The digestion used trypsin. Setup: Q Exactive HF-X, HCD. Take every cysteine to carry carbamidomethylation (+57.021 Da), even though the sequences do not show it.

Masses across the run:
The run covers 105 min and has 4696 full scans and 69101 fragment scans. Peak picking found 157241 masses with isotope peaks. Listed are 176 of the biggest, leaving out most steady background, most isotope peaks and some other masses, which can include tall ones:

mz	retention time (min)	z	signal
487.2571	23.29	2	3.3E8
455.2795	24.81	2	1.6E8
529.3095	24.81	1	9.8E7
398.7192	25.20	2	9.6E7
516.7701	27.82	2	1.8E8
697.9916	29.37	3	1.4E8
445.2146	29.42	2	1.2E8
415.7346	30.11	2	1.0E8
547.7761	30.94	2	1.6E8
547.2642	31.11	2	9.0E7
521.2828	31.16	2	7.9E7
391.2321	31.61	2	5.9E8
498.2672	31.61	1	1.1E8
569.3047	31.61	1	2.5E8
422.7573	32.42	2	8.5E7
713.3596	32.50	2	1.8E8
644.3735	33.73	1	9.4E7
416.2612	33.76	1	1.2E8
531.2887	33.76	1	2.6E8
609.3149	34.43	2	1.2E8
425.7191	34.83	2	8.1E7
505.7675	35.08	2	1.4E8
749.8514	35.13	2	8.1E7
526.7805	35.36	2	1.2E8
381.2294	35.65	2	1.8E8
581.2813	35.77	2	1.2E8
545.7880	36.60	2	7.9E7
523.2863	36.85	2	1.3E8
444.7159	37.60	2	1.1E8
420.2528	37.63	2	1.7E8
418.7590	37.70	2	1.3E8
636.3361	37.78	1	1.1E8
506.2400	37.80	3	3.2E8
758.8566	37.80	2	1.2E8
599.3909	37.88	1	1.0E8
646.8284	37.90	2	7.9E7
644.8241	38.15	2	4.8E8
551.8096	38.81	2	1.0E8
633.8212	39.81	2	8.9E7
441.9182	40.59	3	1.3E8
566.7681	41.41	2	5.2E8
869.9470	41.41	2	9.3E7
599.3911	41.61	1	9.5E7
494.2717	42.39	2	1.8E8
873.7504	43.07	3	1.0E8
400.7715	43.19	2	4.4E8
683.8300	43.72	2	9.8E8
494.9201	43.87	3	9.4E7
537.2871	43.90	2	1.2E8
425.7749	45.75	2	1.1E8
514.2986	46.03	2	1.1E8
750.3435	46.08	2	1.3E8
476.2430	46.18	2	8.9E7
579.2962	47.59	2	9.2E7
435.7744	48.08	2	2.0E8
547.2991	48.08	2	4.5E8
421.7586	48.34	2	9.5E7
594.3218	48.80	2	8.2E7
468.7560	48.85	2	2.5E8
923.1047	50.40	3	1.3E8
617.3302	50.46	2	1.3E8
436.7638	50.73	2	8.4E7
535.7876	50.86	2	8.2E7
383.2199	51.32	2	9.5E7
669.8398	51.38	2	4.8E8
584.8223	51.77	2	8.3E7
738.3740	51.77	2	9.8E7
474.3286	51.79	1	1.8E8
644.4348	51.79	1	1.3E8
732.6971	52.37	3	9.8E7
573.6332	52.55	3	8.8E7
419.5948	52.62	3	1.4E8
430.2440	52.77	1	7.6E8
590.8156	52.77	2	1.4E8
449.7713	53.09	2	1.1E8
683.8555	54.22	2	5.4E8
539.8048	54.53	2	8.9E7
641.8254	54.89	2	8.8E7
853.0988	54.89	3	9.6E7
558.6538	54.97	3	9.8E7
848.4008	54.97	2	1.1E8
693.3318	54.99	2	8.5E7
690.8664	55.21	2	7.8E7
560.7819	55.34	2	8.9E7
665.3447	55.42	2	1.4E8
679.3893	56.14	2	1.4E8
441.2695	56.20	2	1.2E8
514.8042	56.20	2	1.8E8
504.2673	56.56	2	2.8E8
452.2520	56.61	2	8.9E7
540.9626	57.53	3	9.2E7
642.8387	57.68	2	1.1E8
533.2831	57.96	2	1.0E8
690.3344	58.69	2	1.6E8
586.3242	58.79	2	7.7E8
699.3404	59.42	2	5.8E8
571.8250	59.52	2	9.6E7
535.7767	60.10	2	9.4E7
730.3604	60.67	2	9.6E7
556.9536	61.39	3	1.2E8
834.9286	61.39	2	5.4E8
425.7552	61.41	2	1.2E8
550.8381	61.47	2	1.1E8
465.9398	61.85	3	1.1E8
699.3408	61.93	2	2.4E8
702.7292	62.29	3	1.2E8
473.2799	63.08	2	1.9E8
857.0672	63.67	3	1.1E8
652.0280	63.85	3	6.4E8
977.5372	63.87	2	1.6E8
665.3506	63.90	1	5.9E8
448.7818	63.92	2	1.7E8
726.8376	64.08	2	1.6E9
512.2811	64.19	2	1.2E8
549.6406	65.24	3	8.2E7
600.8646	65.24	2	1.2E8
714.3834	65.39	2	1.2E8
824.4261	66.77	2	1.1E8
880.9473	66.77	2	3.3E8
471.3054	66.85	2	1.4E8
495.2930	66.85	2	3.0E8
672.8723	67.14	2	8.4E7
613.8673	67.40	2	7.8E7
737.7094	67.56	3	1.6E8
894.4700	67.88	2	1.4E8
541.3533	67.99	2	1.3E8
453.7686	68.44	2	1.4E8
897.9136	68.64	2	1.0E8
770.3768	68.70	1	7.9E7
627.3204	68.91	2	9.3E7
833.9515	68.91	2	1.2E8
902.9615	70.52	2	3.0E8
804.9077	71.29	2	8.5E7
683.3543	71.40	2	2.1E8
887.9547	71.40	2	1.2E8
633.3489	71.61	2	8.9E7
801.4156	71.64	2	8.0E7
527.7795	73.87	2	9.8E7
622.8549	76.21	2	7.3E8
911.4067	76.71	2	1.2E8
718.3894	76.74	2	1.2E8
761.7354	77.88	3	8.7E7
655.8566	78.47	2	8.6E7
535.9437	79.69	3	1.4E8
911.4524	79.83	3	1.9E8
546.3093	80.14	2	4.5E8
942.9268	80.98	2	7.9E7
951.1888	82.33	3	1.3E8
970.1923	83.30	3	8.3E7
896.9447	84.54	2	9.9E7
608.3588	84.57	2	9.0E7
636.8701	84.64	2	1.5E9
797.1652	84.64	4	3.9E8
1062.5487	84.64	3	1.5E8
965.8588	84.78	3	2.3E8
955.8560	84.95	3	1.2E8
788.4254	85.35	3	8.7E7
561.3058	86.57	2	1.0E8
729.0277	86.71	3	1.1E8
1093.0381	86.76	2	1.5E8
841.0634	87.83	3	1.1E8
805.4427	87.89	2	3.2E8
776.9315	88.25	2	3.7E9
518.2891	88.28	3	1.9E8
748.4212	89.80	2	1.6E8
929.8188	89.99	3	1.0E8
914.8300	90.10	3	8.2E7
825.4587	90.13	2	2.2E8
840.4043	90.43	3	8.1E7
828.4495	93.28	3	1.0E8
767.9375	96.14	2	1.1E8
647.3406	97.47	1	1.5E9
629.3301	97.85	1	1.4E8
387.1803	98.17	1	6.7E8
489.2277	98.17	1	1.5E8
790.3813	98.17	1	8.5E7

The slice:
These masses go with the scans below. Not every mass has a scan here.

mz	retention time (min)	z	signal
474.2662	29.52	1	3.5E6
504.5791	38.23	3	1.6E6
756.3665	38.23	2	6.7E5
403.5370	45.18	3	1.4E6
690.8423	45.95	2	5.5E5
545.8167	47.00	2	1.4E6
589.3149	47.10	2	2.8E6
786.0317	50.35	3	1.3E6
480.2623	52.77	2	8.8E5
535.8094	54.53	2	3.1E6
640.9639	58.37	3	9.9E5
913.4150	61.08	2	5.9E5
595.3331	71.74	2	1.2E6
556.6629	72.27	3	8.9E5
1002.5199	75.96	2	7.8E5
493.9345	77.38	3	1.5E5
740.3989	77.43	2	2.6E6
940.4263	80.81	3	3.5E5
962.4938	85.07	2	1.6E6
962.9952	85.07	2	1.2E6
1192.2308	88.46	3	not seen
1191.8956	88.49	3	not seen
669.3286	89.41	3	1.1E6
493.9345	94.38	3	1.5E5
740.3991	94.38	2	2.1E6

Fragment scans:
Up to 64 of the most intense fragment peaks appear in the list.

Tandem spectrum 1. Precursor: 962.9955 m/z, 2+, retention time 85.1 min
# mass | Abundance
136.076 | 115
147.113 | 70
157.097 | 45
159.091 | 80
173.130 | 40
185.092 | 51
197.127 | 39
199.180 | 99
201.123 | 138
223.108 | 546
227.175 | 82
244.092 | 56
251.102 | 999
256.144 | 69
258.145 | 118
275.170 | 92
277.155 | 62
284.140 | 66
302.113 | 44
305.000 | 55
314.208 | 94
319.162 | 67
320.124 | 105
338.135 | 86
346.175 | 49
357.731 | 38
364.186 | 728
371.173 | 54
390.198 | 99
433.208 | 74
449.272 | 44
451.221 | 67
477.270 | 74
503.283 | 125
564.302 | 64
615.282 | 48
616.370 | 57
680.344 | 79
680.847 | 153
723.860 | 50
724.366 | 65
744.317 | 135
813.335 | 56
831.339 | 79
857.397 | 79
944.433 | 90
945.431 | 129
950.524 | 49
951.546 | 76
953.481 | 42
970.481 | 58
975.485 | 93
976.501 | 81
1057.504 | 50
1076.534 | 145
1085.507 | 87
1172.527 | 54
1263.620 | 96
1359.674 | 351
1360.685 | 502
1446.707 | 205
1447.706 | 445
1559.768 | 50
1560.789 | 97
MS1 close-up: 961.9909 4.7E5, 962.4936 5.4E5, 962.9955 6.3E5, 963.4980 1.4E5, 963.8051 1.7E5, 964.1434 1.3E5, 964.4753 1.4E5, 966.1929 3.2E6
Peak identities:
251.102 → b2
364.186 → b3
223.108 → a2
1360.685 → y11 13C
1447.706 → y12 13C
1359.674 → y11
1446.707 → y12
680.847 → y11^2 13C
1076.534 → y9
201.123 → internal IS
744.317 → internal PWTTEE
503.283 → y4
258.145 → y2-17
136.076 → imm. Y
390.198 → y3
199.180 → internal LI-28
314.208 → internal LIS
975.485 → y8
275.170 → y2
227.175 → internal LI
159.091 → imm. W
680.344 → y11^2
477.270 → b4
147.113 → y1
256.144 → internal PW-28
284.140 → internal PW
724.366 → y12^2 13C
564.302 → b5
277.155 → internal YL
616.370 → y5
244.092 → internal DQ
371.173 → internal SPW
185.092 → internal SP
723.860 → y12^2
346.175 → b3-18
157.097 → internal SP-28
449.272 → a4
953.481 → precursor-17^2
173.130 → internal IS-28
Call: SYLISPWTTEEILDQK selected as M+2 [99%]

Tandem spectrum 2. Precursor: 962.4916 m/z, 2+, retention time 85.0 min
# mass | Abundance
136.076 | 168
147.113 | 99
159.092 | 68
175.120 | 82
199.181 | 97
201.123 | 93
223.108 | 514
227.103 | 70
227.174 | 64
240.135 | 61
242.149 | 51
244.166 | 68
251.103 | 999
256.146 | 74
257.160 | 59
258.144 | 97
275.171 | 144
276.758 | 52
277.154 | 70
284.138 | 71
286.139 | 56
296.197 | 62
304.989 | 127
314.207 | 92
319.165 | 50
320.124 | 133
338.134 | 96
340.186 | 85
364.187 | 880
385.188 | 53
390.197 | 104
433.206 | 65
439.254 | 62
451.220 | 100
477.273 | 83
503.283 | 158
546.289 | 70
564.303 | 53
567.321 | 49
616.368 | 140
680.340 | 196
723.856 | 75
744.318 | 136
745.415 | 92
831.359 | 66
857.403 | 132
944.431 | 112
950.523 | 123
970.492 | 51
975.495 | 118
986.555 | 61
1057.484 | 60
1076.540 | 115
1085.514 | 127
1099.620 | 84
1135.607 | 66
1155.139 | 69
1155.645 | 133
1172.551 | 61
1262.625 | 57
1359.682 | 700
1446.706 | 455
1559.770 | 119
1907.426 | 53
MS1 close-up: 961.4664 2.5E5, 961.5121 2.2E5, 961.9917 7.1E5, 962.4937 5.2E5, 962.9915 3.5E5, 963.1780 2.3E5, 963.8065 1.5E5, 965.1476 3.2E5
Peak identities:
251.103 → b2
364.187 → b3
1359.682 → y11
223.108 → a2
1446.706 → y12
680.340 → y11^2
136.076 → imm. Y
503.283 → y4
275.171 → y2
616.368 → y5
744.318 → internal PWTTEE
1559.770 → y13
975.495 → y8
1076.540 → y9
390.197 → y3
147.113 → y1
199.181 → internal LI-28
258.144 → y2-17
201.123 → internal IS
745.415 → y6
314.207 → internal LIS
477.273 → b4
723.856 → y12^2
256.146 → internal PW-28
284.138 → internal PW
277.154 → internal YL
546.289 → b5-18
159.092 → imm. W
227.174 → internal LI
296.197 → internal LIS-18
257.160 → y2-18
1262.625 → y10
385.188 → internal PWT
564.303 → b5
Call: SYLISPWTTEEILDQK selected as M+1 [99%]

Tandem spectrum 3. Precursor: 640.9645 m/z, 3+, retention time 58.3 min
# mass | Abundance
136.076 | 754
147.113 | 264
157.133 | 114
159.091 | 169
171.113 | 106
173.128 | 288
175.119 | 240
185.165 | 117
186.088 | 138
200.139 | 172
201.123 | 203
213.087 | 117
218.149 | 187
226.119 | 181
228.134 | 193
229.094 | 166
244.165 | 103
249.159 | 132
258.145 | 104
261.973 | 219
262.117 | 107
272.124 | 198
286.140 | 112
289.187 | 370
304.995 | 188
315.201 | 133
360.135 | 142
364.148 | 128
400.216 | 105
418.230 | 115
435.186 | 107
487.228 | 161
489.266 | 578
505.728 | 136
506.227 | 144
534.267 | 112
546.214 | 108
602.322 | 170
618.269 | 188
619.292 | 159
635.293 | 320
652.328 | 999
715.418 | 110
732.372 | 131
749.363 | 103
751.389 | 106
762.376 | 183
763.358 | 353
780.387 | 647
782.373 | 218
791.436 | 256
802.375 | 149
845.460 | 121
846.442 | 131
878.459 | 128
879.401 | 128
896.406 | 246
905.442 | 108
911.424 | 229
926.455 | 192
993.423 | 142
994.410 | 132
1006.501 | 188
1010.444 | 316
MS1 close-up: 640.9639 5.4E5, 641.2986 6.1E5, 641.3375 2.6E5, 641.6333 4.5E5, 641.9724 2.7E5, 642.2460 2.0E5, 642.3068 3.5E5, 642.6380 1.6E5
Peak identities:
652.328 → y6
136.076 → imm. Y
780.387 → y7
489.266 → y5
289.187 → y3
763.358 → y7-17
635.293 → b5
1010.444 → b8
147.113 → y1
896.406 → b7
911.424 → y8
201.123 → y2-17
272.124 → internal GE[Methyl]A
618.269 → b5-17
218.149 → y2
762.376 → y7-18
200.139 → y2-18
229.094 → internal NN
487.228 → b4-17
506.227 → b8^2 13C
993.423 → b8-17
360.135 → internal NNM
505.728 → b8^2
364.148 → internal YGE[Methyl]
286.140 → internal E[Methyl]AA
262.117 → internal FN
435.186 → internal YGE[Methyl]A
Call: KFNNMFNNMQYGE[Methyl]AAK [55%]; alternatively other [45%]

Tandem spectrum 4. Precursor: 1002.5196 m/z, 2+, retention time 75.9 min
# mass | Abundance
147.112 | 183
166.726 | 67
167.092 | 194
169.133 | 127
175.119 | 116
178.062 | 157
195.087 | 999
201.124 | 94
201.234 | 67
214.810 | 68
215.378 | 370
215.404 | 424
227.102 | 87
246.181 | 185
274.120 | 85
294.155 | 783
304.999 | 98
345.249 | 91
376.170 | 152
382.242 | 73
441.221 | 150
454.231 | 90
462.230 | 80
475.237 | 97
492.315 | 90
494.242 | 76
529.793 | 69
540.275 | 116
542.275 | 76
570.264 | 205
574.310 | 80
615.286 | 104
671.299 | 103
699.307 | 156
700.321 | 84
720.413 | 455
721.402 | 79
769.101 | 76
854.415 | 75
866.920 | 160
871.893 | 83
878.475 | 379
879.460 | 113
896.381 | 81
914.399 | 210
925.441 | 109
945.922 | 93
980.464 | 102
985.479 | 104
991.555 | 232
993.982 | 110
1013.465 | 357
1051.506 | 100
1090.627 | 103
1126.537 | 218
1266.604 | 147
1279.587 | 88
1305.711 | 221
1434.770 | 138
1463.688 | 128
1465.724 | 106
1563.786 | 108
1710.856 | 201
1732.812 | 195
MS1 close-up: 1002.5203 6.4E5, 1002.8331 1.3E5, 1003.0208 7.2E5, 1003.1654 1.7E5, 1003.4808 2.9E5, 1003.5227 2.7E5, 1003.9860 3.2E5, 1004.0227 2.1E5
Peak identities: none
Call: unassigned

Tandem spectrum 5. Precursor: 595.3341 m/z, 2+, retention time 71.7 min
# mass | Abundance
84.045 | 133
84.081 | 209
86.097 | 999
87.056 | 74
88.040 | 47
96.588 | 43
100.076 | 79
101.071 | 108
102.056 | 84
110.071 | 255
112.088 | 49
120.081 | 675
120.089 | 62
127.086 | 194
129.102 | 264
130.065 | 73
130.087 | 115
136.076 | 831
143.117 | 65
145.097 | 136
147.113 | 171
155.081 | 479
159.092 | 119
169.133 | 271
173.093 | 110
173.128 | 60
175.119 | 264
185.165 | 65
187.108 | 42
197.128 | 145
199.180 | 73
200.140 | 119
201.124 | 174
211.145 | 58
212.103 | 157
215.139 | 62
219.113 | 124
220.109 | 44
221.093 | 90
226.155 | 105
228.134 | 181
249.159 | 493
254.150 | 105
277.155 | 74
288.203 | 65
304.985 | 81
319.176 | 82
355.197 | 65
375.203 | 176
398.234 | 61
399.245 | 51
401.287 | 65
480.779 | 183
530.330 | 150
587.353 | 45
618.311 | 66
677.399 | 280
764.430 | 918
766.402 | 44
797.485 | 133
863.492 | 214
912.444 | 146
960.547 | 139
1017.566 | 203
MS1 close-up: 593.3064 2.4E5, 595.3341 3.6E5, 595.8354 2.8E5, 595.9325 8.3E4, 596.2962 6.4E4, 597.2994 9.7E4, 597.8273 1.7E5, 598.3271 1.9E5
Peak identities:
86.097 → imm. L/I
764.430 → y6
120.081 → imm. F
155.081 → b2-18
677.399 → y5
169.133 → internal PV-28
175.119 → y1
863.492 → y7
1017.566 → y9
480.779 → y8^2
212.103 → b3-18
530.330 → y4
197.128 → internal PV
960.547 → y8
145.097 → a2
84.045 → imm. E-18
173.093 → b2
254.150 → internal GPV
102.056 → imm. E
401.287 → y3
355.197 → internal TGPV
288.203 → y2
112.088 → imm. R-17
187.108 → internal VS
Call: ATGPVSFEILR [99%]

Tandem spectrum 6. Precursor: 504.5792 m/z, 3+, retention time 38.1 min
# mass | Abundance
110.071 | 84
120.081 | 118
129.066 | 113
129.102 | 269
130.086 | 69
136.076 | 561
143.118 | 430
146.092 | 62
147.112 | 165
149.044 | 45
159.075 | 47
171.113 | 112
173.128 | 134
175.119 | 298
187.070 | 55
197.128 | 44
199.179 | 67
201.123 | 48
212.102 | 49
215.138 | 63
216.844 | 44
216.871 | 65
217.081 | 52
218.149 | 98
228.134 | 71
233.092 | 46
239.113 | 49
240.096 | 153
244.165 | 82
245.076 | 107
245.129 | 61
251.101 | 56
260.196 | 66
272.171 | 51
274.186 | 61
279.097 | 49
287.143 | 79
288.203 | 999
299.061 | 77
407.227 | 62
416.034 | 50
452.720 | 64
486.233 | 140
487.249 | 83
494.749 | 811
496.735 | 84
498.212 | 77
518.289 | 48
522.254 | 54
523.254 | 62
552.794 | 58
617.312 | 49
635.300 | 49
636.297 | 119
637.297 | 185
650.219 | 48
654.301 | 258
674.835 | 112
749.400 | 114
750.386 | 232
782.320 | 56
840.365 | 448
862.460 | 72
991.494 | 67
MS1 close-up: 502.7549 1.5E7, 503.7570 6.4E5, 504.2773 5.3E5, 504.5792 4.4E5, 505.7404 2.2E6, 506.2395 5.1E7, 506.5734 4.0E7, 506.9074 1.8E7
Peak identities:
288.203 → y2
136.076 → imm. Y
175.119 → y1
674.835 → y11^2
487.249 → y8-18^2
862.460 → y7
991.494 → y8
552.794 → y9^2
251.101 → a2
617.312 → y10^2
279.097 → b2
518.289 → y4
Call: YDEIESEKETLR [99%]

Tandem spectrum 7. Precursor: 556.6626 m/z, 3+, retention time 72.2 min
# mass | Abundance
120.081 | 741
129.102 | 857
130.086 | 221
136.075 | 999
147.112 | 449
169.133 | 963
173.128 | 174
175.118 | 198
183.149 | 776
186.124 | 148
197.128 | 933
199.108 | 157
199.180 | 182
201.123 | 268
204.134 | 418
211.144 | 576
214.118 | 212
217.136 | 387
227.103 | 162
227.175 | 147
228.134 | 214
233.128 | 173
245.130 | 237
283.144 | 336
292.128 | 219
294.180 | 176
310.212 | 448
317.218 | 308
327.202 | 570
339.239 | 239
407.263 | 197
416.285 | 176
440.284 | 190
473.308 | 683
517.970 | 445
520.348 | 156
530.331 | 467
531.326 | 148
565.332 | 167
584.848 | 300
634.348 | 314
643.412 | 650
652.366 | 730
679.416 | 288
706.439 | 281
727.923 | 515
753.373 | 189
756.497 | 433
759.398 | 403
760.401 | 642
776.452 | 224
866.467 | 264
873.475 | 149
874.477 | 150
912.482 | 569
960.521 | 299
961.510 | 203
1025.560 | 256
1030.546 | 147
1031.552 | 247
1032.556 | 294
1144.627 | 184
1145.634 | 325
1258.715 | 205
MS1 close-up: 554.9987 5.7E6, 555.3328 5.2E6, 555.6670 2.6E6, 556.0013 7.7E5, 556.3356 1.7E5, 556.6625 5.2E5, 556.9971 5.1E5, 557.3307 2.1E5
Peak identities:
136.075 → imm. Y
129.102 → y1-18
652.366 → b6
643.412 → y6
327.202 → internal INV
912.482 → b8
530.331 → y5
147.112 → y1
756.497 → y7
204.134 → y2
634.348 → b6-18
317.218 → y3
1025.560 → b9
339.239 → b3
130.086 → y1-17
440.284 → internal LINV
416.285 → y4
565.332 → b5
186.124 → y2-18
Call: KPLPESPYLINVLGK [99%]

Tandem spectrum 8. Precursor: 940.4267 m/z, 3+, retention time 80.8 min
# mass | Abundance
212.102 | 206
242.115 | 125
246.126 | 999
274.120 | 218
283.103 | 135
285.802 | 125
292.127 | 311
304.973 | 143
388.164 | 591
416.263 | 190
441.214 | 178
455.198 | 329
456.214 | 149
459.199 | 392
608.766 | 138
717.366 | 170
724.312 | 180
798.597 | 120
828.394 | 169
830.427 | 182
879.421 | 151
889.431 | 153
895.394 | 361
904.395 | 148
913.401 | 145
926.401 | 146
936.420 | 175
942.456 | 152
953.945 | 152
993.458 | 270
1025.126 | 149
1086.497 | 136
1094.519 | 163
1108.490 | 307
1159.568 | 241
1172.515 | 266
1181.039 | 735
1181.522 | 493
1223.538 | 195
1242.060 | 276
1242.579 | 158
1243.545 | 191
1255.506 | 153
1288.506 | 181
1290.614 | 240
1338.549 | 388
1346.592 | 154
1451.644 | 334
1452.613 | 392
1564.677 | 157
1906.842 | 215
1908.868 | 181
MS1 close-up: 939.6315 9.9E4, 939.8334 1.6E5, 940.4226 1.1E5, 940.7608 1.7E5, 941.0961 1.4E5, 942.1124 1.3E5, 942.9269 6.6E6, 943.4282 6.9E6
Peak identities:
246.126 → a2
1181.039 → y21^2
388.164 → b3
1181.522 → b22-17^2
459.199 → b4
1338.549 → y12
895.394 → b8-18
1451.644 → y13
455.198 → internal PGWN
1108.490 → y10
1172.515 → y21-17^2
274.120 → b2
1906.842 → y17
212.102 → internal NP
1223.538 → y11
441.214 → y3
953.945 → y17^2
913.401 → b8
Call: CINAPGWNPNMILDDGGDSTHLMYK [90%]

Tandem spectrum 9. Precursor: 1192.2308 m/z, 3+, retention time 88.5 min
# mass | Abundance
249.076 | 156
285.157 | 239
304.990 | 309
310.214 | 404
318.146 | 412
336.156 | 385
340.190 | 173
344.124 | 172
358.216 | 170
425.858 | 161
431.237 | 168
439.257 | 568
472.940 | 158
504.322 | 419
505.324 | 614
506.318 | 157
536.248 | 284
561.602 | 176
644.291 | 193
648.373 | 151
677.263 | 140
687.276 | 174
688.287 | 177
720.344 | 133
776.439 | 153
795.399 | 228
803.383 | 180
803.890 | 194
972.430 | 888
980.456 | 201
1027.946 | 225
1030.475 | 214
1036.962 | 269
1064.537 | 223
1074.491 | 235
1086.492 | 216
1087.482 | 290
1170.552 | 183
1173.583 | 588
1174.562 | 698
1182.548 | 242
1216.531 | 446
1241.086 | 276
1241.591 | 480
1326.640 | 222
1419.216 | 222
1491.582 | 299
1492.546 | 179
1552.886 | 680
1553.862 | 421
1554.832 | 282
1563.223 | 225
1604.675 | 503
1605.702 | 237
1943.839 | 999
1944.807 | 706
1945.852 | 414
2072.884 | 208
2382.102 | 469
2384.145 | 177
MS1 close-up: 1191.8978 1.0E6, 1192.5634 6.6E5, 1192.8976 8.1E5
Peak identities:
1943.839 → y16
972.430 → y16^2
1174.562 → b11-17
1173.583 → b11-18
439.257 → internal PIVE
1604.675 → y13
1241.591 → y21^2 13C
2382.102 → y20
1216.531 → y10
318.146 → b3-18
310.214 → internal LVP
336.156 → b3
1491.582 → y12
536.248 → y4
1241.086 → y21^2
1036.962 → y17^2
1182.548 → y20-18^2
285.157 → internal NGL
1074.491 → b10-18
1027.946 → y17-18^2
1086.492 → y18^2
1030.475 → y8
2072.884 → y17
340.190 → internal PEI
431.237 → b4-18
Call: YATICQANGLVPIVEPEILCDGEHDLETCQK selected as M+2 [45%]; alternatively YATICQAN[Deamidated]GLVPIVEPEILCDGEHDLETCQK selected as M+1 [40%]; alternatively other [15%]
The 1 Da shift has two readings: isotope or deamidation.

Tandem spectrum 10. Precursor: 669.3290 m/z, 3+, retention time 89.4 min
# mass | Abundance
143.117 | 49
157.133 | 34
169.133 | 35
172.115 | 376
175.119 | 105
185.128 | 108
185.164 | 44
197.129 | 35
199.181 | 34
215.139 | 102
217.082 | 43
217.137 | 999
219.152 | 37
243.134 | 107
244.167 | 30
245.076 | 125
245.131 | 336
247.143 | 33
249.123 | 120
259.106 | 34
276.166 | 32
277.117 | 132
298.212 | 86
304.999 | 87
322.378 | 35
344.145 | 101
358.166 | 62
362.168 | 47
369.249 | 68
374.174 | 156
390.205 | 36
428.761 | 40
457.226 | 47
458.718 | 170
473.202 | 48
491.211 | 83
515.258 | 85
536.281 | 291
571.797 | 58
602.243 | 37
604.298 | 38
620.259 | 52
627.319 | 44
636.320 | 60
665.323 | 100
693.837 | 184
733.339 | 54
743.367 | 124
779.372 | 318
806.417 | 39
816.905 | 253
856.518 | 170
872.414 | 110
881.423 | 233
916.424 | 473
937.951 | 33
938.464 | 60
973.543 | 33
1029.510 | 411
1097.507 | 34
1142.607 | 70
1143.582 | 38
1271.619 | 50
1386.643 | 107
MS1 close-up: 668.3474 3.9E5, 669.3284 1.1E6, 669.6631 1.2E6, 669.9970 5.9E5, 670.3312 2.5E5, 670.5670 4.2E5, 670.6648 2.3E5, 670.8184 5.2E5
Peak identities: none
Call: unidentified

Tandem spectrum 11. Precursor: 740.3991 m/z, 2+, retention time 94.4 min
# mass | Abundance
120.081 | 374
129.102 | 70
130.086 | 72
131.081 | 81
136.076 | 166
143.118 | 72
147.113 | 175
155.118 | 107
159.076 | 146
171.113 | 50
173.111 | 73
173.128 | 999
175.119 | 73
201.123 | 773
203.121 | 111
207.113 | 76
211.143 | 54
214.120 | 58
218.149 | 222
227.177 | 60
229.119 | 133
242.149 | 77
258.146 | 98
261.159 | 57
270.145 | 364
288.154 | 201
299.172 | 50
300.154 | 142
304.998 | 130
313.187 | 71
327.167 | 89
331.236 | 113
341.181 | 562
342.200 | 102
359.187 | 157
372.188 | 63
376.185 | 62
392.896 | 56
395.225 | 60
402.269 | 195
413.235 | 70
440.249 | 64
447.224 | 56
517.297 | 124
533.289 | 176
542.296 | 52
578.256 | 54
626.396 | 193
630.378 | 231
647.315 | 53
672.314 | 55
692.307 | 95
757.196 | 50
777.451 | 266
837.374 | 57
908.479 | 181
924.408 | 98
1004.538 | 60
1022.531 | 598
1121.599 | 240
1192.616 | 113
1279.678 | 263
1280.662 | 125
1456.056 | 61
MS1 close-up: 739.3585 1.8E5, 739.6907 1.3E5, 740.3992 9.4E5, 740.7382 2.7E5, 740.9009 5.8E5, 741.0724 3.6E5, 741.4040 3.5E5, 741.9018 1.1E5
Peak identities:
173.128 → a2
201.123 → b2
1022.531 → y9
341.181 → b4-18
120.081 → imm. F
270.145 → b3-18
777.451 → y7
1279.678 → y12
1121.599 → y10
630.378 → y6
218.149 → y2
288.154 → b3
402.269 → y4
908.479 → y8
147.113 → y1
359.187 → b4
159.076 → internal SA
300.154 → internal LDA
229.119 → internal LD
517.297 → y5
331.236 → y3
258.146 → internal SAV
131.081 → internal SA-28
143.118 → internal AV-28
130.086 → y1-17
413.235 → internal LDAI
129.102 → y1-18
440.249 → b5-18
372.188 → internal SAVN
376.185 → internal FLD
214.120 → internal VN
261.159 → internal FL
447.224 → internal FLDA
171.113 → internal AV
Call: SLSAVNMFLDAIAK [99%]

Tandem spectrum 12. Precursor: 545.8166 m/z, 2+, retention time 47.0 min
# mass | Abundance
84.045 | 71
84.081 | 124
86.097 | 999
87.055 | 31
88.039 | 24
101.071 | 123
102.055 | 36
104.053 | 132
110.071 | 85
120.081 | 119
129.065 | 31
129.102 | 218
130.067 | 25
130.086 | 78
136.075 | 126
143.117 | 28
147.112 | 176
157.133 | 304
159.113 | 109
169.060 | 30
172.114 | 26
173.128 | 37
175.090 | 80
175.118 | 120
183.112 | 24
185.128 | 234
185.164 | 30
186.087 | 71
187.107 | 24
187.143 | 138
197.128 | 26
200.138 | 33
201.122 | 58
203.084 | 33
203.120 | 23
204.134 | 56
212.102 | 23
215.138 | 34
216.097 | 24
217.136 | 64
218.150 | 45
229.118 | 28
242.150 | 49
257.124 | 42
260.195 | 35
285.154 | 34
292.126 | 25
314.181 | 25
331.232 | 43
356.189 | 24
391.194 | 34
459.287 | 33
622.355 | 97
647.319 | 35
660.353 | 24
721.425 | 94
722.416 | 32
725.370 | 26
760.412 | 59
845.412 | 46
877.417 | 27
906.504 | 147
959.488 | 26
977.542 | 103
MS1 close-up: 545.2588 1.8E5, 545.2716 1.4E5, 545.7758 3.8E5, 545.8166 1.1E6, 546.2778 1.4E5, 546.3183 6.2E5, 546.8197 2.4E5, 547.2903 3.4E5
Peak identities:
86.097 → imm. L/I
157.133 → a2
185.128 → b2
129.102 → y1-18
147.112 → y1
906.504 → y8
136.075 → imm. Y
84.081 → imm. K-17
101.071 → imm. Q
977.542 → y9
622.355 → y5
721.425 → y6
130.086 → y1-17
186.087 → internal GQ
84.045 → imm. Q-17
201.122 → y2-17
242.150 → b3
218.150 → y2
331.232 → y3
257.124 → internal AGQ
391.194 → internal QVY
285.154 → internal GQV
200.138 → y2-18
459.287 → y4
129.065 → internal AG
Call: IAGQVYQLAK [99%]

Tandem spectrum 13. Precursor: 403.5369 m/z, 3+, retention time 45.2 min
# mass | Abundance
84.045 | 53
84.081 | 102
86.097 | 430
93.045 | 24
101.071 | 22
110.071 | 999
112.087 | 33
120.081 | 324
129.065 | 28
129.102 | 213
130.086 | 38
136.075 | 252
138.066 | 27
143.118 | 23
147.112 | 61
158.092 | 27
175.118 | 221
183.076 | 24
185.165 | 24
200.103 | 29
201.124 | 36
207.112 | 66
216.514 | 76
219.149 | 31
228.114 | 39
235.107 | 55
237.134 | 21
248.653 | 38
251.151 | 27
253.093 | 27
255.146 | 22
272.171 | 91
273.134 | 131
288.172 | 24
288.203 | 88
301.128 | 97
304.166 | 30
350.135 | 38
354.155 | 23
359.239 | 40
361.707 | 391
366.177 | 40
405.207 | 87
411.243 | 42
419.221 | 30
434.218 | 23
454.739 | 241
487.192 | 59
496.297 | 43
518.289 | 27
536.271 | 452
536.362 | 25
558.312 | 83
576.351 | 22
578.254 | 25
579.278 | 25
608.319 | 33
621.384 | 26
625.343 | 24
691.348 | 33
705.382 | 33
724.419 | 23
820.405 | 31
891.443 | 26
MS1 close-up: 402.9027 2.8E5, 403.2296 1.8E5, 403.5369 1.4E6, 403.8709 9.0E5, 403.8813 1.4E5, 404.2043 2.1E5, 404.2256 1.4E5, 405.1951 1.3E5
Peak identities:
110.071 → imm. H
536.271 → y8^2
361.707 → y5^2
120.081 → imm. F
136.075 → imm. Y
454.739 → y7^2
175.118 → y1
273.134 → a2
301.128 → b2
272.171 → y2
558.312 → y4-17
207.112 → internal YA-28
487.192 → b4
235.107 → internal YA
411.243 → y3-17
350.135 → internal YAD
705.382 → y5-17
112.087 → imm. R-17
820.405 → y6-17
419.221 → y6^2
158.092 → y1-17
891.443 → y7-17
288.172 → y4^2
354.155 → b3-18
255.146 → y2-17
Call: HYADFFRPR [99%]

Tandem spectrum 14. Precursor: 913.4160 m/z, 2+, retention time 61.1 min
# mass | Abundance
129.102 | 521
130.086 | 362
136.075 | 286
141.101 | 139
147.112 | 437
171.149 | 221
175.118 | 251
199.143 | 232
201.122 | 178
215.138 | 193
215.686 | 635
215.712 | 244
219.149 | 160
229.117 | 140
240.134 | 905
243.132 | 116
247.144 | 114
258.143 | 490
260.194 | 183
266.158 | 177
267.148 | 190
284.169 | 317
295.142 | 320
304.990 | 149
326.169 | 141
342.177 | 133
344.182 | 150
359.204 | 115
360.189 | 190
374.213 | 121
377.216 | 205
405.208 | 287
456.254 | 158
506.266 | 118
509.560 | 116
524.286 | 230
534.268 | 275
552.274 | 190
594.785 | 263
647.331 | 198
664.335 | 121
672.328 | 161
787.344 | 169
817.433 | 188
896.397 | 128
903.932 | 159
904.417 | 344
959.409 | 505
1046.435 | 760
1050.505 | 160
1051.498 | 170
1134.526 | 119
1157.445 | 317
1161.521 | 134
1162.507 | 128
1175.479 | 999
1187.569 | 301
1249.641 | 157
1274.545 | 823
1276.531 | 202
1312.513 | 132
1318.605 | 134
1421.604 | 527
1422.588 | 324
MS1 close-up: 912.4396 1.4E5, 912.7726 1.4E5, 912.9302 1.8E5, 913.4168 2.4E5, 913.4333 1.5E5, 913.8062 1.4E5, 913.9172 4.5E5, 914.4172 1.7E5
Peak identities: none
Call: no confident match

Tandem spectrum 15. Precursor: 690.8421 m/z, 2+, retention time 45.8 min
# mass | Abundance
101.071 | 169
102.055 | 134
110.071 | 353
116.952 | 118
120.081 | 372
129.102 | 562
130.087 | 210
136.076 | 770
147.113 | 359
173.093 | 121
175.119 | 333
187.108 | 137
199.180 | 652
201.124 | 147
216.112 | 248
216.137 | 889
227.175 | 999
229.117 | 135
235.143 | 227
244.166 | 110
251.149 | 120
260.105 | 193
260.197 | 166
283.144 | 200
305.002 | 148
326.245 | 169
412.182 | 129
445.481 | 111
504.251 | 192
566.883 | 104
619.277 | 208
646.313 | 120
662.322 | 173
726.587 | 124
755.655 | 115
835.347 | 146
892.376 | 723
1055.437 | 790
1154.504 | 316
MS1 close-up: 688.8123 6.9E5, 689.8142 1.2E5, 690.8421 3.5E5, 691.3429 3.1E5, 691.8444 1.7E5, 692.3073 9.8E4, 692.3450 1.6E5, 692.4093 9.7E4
Peak identities:
227.175 → b2
1055.437 → y9
136.076 → imm. Y
892.376 → y8
199.180 → a2
175.119 → y1
1154.504 → y10
619.277 → y5
504.251 → y4
326.245 → b3
835.347 → y7
Call: LLVYGTDDTNNR [99%]

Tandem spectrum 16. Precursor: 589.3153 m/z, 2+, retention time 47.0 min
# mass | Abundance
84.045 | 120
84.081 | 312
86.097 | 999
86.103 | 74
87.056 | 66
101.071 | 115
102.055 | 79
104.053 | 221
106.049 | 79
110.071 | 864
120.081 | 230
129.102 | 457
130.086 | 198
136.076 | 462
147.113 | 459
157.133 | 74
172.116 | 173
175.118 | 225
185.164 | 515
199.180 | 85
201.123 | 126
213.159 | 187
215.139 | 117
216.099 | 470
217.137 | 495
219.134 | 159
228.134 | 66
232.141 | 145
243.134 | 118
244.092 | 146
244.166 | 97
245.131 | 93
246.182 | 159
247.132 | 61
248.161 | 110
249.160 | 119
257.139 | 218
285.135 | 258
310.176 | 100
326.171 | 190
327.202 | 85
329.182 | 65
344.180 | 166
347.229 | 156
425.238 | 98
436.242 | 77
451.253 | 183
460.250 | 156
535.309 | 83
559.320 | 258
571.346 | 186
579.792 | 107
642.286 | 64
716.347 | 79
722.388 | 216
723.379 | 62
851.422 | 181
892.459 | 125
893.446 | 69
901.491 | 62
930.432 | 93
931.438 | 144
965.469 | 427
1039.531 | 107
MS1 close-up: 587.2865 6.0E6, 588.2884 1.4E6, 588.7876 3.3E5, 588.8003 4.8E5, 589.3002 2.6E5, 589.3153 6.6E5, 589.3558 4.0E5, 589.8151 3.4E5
Peak identities:
86.097 → imm. L/I
185.164 → a2
136.076 → imm. Y
965.469 → y8
559.320 → y5
175.118 → y1
722.388 → y6
213.159 → b2
851.422 → y7
460.250 → y4
232.141 → y2
84.045 → imm. E-18
310.176 → b3-17
327.202 → b3
102.055 → imm. E
87.056 → imm. N
Call: VLNEYVVEGR [99%]

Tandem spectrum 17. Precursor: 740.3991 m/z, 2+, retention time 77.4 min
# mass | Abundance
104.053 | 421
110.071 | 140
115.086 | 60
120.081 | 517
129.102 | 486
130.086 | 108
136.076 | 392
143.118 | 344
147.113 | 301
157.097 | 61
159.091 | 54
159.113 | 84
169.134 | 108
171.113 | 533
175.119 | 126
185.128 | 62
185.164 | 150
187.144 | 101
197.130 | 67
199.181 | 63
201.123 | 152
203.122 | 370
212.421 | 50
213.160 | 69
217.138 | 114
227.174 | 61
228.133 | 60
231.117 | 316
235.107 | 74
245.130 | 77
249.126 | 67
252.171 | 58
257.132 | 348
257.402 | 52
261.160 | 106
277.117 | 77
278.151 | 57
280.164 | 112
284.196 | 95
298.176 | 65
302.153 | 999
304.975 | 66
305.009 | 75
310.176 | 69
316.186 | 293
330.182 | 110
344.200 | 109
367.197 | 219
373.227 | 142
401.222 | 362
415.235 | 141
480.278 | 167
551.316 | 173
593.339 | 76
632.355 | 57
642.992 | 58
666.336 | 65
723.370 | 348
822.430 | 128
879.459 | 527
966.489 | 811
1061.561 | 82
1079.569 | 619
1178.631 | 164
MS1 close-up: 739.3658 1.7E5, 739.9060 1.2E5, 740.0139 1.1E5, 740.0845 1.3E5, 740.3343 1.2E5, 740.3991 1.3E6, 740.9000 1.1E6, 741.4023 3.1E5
Peak identities:
302.153 → b3
966.489 → y10
1079.569 → y11
171.113 → b2
879.459 → y9
129.102 → y1-18
104.053 → imm. M
136.076 → imm. Y
203.122 → internal VM-28
401.222 → b4
723.370 → y7
143.118 → a2
231.117 → internal VM
147.113 → y1
367.197 → y3
551.316 → y5
480.278 → y4
1178.631 → y12
201.123 → internal LS
185.164 → internal VL-28
373.227 → a4
822.430 → y8
330.182 → internal VMV
344.200 → internal MVL
130.086 → y1-17
1061.561 → y11-18
213.160 → internal VL
310.176 → y2
666.336 → y6
185.128 → internal AL
157.097 → internal GV
Call: AVMVLSGVGDALGYK [99%]

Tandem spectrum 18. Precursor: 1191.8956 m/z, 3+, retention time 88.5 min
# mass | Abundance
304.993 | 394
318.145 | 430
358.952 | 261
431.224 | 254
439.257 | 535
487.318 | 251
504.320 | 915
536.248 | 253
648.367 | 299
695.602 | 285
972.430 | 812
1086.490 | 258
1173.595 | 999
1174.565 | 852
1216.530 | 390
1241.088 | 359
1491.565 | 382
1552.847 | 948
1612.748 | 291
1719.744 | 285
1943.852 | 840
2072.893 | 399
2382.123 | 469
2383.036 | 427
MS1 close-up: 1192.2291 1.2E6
Peak identities:
1174.565 → b11-17
1943.852 → y16
972.430 → y16^2
439.257 → internal PIVE
318.145 → b3-18
2072.893 → y17
1216.530 → y10
1241.088 → y21^2
1086.490 → y18^2
536.248 → y4
Call: YATICQANGLVPIVEPEILCDGEHDLETCQK selected as M+1 [50%]; alternatively YATICQAN[Deamidated]GLVPIVEPEILCDGEHDLETCQK [35%]; alternatively other [15%]
The 1 Da shift has two readings: isotope or deamidation.

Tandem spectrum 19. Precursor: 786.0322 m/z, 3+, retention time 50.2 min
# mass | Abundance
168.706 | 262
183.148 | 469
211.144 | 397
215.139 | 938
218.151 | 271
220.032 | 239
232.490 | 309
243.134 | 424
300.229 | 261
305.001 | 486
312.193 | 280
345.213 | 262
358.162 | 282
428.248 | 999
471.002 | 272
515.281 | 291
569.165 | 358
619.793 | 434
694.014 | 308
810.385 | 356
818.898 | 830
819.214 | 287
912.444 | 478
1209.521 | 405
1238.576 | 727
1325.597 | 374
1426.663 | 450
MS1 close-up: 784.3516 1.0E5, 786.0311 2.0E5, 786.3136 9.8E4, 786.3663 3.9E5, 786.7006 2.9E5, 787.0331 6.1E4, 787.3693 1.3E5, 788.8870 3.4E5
Peak identities:
428.248 → y4
215.139 → a2
818.898 → y15^2
1238.576 → y11
912.444 → y8
183.148 → internal PI-28
1426.663 → y13
619.793 → y11^2
243.134 → b2
211.144 → internal PI
1325.597 → y12
810.385 → y15-17^2
515.281 → y5
358.162 → b3
312.193 → internal PIT
Call: LEDGSSMPITSPDNPHYSPPSK [90%]

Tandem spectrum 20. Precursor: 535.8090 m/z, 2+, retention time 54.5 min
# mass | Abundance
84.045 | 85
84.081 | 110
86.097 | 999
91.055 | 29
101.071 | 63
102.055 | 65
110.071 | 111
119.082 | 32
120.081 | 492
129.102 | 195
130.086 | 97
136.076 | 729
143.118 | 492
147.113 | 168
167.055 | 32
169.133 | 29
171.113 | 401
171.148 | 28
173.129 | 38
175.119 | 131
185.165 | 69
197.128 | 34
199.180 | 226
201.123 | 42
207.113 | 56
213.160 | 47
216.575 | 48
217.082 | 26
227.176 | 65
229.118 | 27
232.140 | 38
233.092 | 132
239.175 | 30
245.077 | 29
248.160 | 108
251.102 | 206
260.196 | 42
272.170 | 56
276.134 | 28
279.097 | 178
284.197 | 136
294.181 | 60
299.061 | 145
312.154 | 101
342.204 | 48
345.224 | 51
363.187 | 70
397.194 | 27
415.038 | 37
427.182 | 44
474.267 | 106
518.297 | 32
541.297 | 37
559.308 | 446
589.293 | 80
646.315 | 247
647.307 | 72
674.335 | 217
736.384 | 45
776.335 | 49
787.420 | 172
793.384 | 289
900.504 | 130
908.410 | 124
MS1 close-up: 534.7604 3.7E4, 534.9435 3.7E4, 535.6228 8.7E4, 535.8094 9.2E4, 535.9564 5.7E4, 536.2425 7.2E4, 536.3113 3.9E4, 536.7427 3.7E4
Peak identities:
86.097 → imm. L/I
143.118 → a2
559.308 → y5
171.113 → b2
199.180 → internal II-28
674.335 → y6
129.102 → y1-18
787.420 → y7
147.113 → y1
284.197 → b3
900.504 → y8
84.081 → imm. K-17
248.160 → y2
312.154 → internal DPV
130.086 → y1-17
363.187 → y3
185.165 → internal VI-28
227.176 → internal II
342.204 → internal IID
213.160 → internal VI
427.182 → internal DPVD
201.123 → internal ID-28
541.297 → y5-18
197.128 → internal PV
169.133 → internal PV-28
229.118 → internal ID
217.082 → internal DT
Call: AVIIDPVDTK [99%]

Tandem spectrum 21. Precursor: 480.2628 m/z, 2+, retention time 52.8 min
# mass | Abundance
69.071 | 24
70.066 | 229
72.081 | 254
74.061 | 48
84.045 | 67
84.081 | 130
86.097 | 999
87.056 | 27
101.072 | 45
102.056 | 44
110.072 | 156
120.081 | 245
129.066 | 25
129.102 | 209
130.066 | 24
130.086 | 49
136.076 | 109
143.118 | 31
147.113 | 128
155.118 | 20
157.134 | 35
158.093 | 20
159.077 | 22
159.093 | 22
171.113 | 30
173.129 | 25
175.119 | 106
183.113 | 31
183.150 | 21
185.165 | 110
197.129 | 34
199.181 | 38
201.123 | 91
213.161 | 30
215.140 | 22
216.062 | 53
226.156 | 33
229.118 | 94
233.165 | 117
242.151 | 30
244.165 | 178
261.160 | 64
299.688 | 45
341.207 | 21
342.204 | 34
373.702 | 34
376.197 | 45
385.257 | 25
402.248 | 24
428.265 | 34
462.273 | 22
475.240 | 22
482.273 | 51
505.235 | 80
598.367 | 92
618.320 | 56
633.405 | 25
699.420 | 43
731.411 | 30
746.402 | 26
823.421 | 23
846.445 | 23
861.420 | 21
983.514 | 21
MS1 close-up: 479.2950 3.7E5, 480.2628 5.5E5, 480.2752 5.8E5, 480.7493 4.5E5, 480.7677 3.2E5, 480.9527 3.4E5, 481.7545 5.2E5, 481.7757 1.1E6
Peak identities: none
Call: unidentified

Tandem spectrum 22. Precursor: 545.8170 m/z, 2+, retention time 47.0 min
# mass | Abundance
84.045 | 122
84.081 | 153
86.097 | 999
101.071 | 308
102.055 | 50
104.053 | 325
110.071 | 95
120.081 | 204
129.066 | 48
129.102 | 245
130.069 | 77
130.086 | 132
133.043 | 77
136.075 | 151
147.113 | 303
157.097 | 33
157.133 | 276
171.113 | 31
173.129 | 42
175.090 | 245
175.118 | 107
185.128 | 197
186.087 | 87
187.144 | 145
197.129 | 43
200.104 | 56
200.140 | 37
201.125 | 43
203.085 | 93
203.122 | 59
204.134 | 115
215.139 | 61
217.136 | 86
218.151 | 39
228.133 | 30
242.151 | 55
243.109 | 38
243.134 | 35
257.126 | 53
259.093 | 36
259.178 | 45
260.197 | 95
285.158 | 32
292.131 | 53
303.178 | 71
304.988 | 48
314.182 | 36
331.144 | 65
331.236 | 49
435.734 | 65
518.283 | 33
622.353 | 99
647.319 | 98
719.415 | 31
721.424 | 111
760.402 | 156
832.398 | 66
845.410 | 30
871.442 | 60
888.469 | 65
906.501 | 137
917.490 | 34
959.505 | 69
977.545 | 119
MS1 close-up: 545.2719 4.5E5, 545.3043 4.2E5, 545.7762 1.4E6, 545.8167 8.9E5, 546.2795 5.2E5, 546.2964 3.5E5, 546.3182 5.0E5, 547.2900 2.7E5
Same precursor as scan 12 and at about the same time. Recurring here: that scan's b3, y1, y2, y3, y5, y6, y8 and y9.
Peak identities:
86.097 → imm. L/I
101.071 → imm. Q
147.113 → y1
157.133 → a2
129.102 → y1-18
185.128 → b2
760.402 → b7
84.081 → imm. K-17
136.075 → imm. Y
906.501 → y8
130.086 → y1-17
84.045 → imm. Q-17
977.545 → y9
721.424 → y6
622.353 → y5
186.087 → internal GQ
242.151 → b3
257.126 → internal AGQ
292.131 → internal YQ
331.236 → y3
129.066 → internal AG
201.125 → y2-17
218.151 → y2
200.140 → y2-18
285.158 → internal GQV
228.133 → internal QV
Call: IAGQVYQLAK [99%]

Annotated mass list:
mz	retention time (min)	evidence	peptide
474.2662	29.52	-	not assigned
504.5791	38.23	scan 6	YDEIESEKETLR
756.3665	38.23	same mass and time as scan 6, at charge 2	YDEIESEKETLR
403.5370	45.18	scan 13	HYADFFRPR
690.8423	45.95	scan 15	LLVYGTDDTNNR
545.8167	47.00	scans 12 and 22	IAGQVYQLAK
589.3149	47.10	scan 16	VLNEYVVEGR
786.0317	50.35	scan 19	LEDGSSMPITSPDNPHYSPPSK
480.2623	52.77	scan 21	not assigned
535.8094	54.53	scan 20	AVIIDPVDTK
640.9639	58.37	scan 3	KFNNMFNNMQYGE[Methyl]AAK (uncertain)
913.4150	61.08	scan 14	not assigned
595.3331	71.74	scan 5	ATGPVSFEILR
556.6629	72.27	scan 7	KPLPESPYLINVLGK
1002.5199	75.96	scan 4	not assigned
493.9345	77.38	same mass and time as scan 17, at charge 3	AVMVLSGVGDALGYK
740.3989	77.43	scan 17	AVMVLSGVGDALGYK
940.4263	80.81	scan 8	CINAPGWNPNMILDDGGDSTHLMYK
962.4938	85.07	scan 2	SYLISPWTTEEILDQK selected as M+1
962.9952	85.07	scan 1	SYLISPWTTEEILDQK selected as M+2
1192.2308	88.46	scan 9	YATICQANGLVPIVEPEILCDGEHDLETCQK selected as M+2 (uncertain)
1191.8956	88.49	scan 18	YATICQANGLVPIVEPEILCDGEHDLETCQK selected as M+1 (uncertain)
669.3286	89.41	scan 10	not assigned
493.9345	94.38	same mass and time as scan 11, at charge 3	SLSAVNMFLDAIAK
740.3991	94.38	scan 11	SLSAVNMFLDAIAK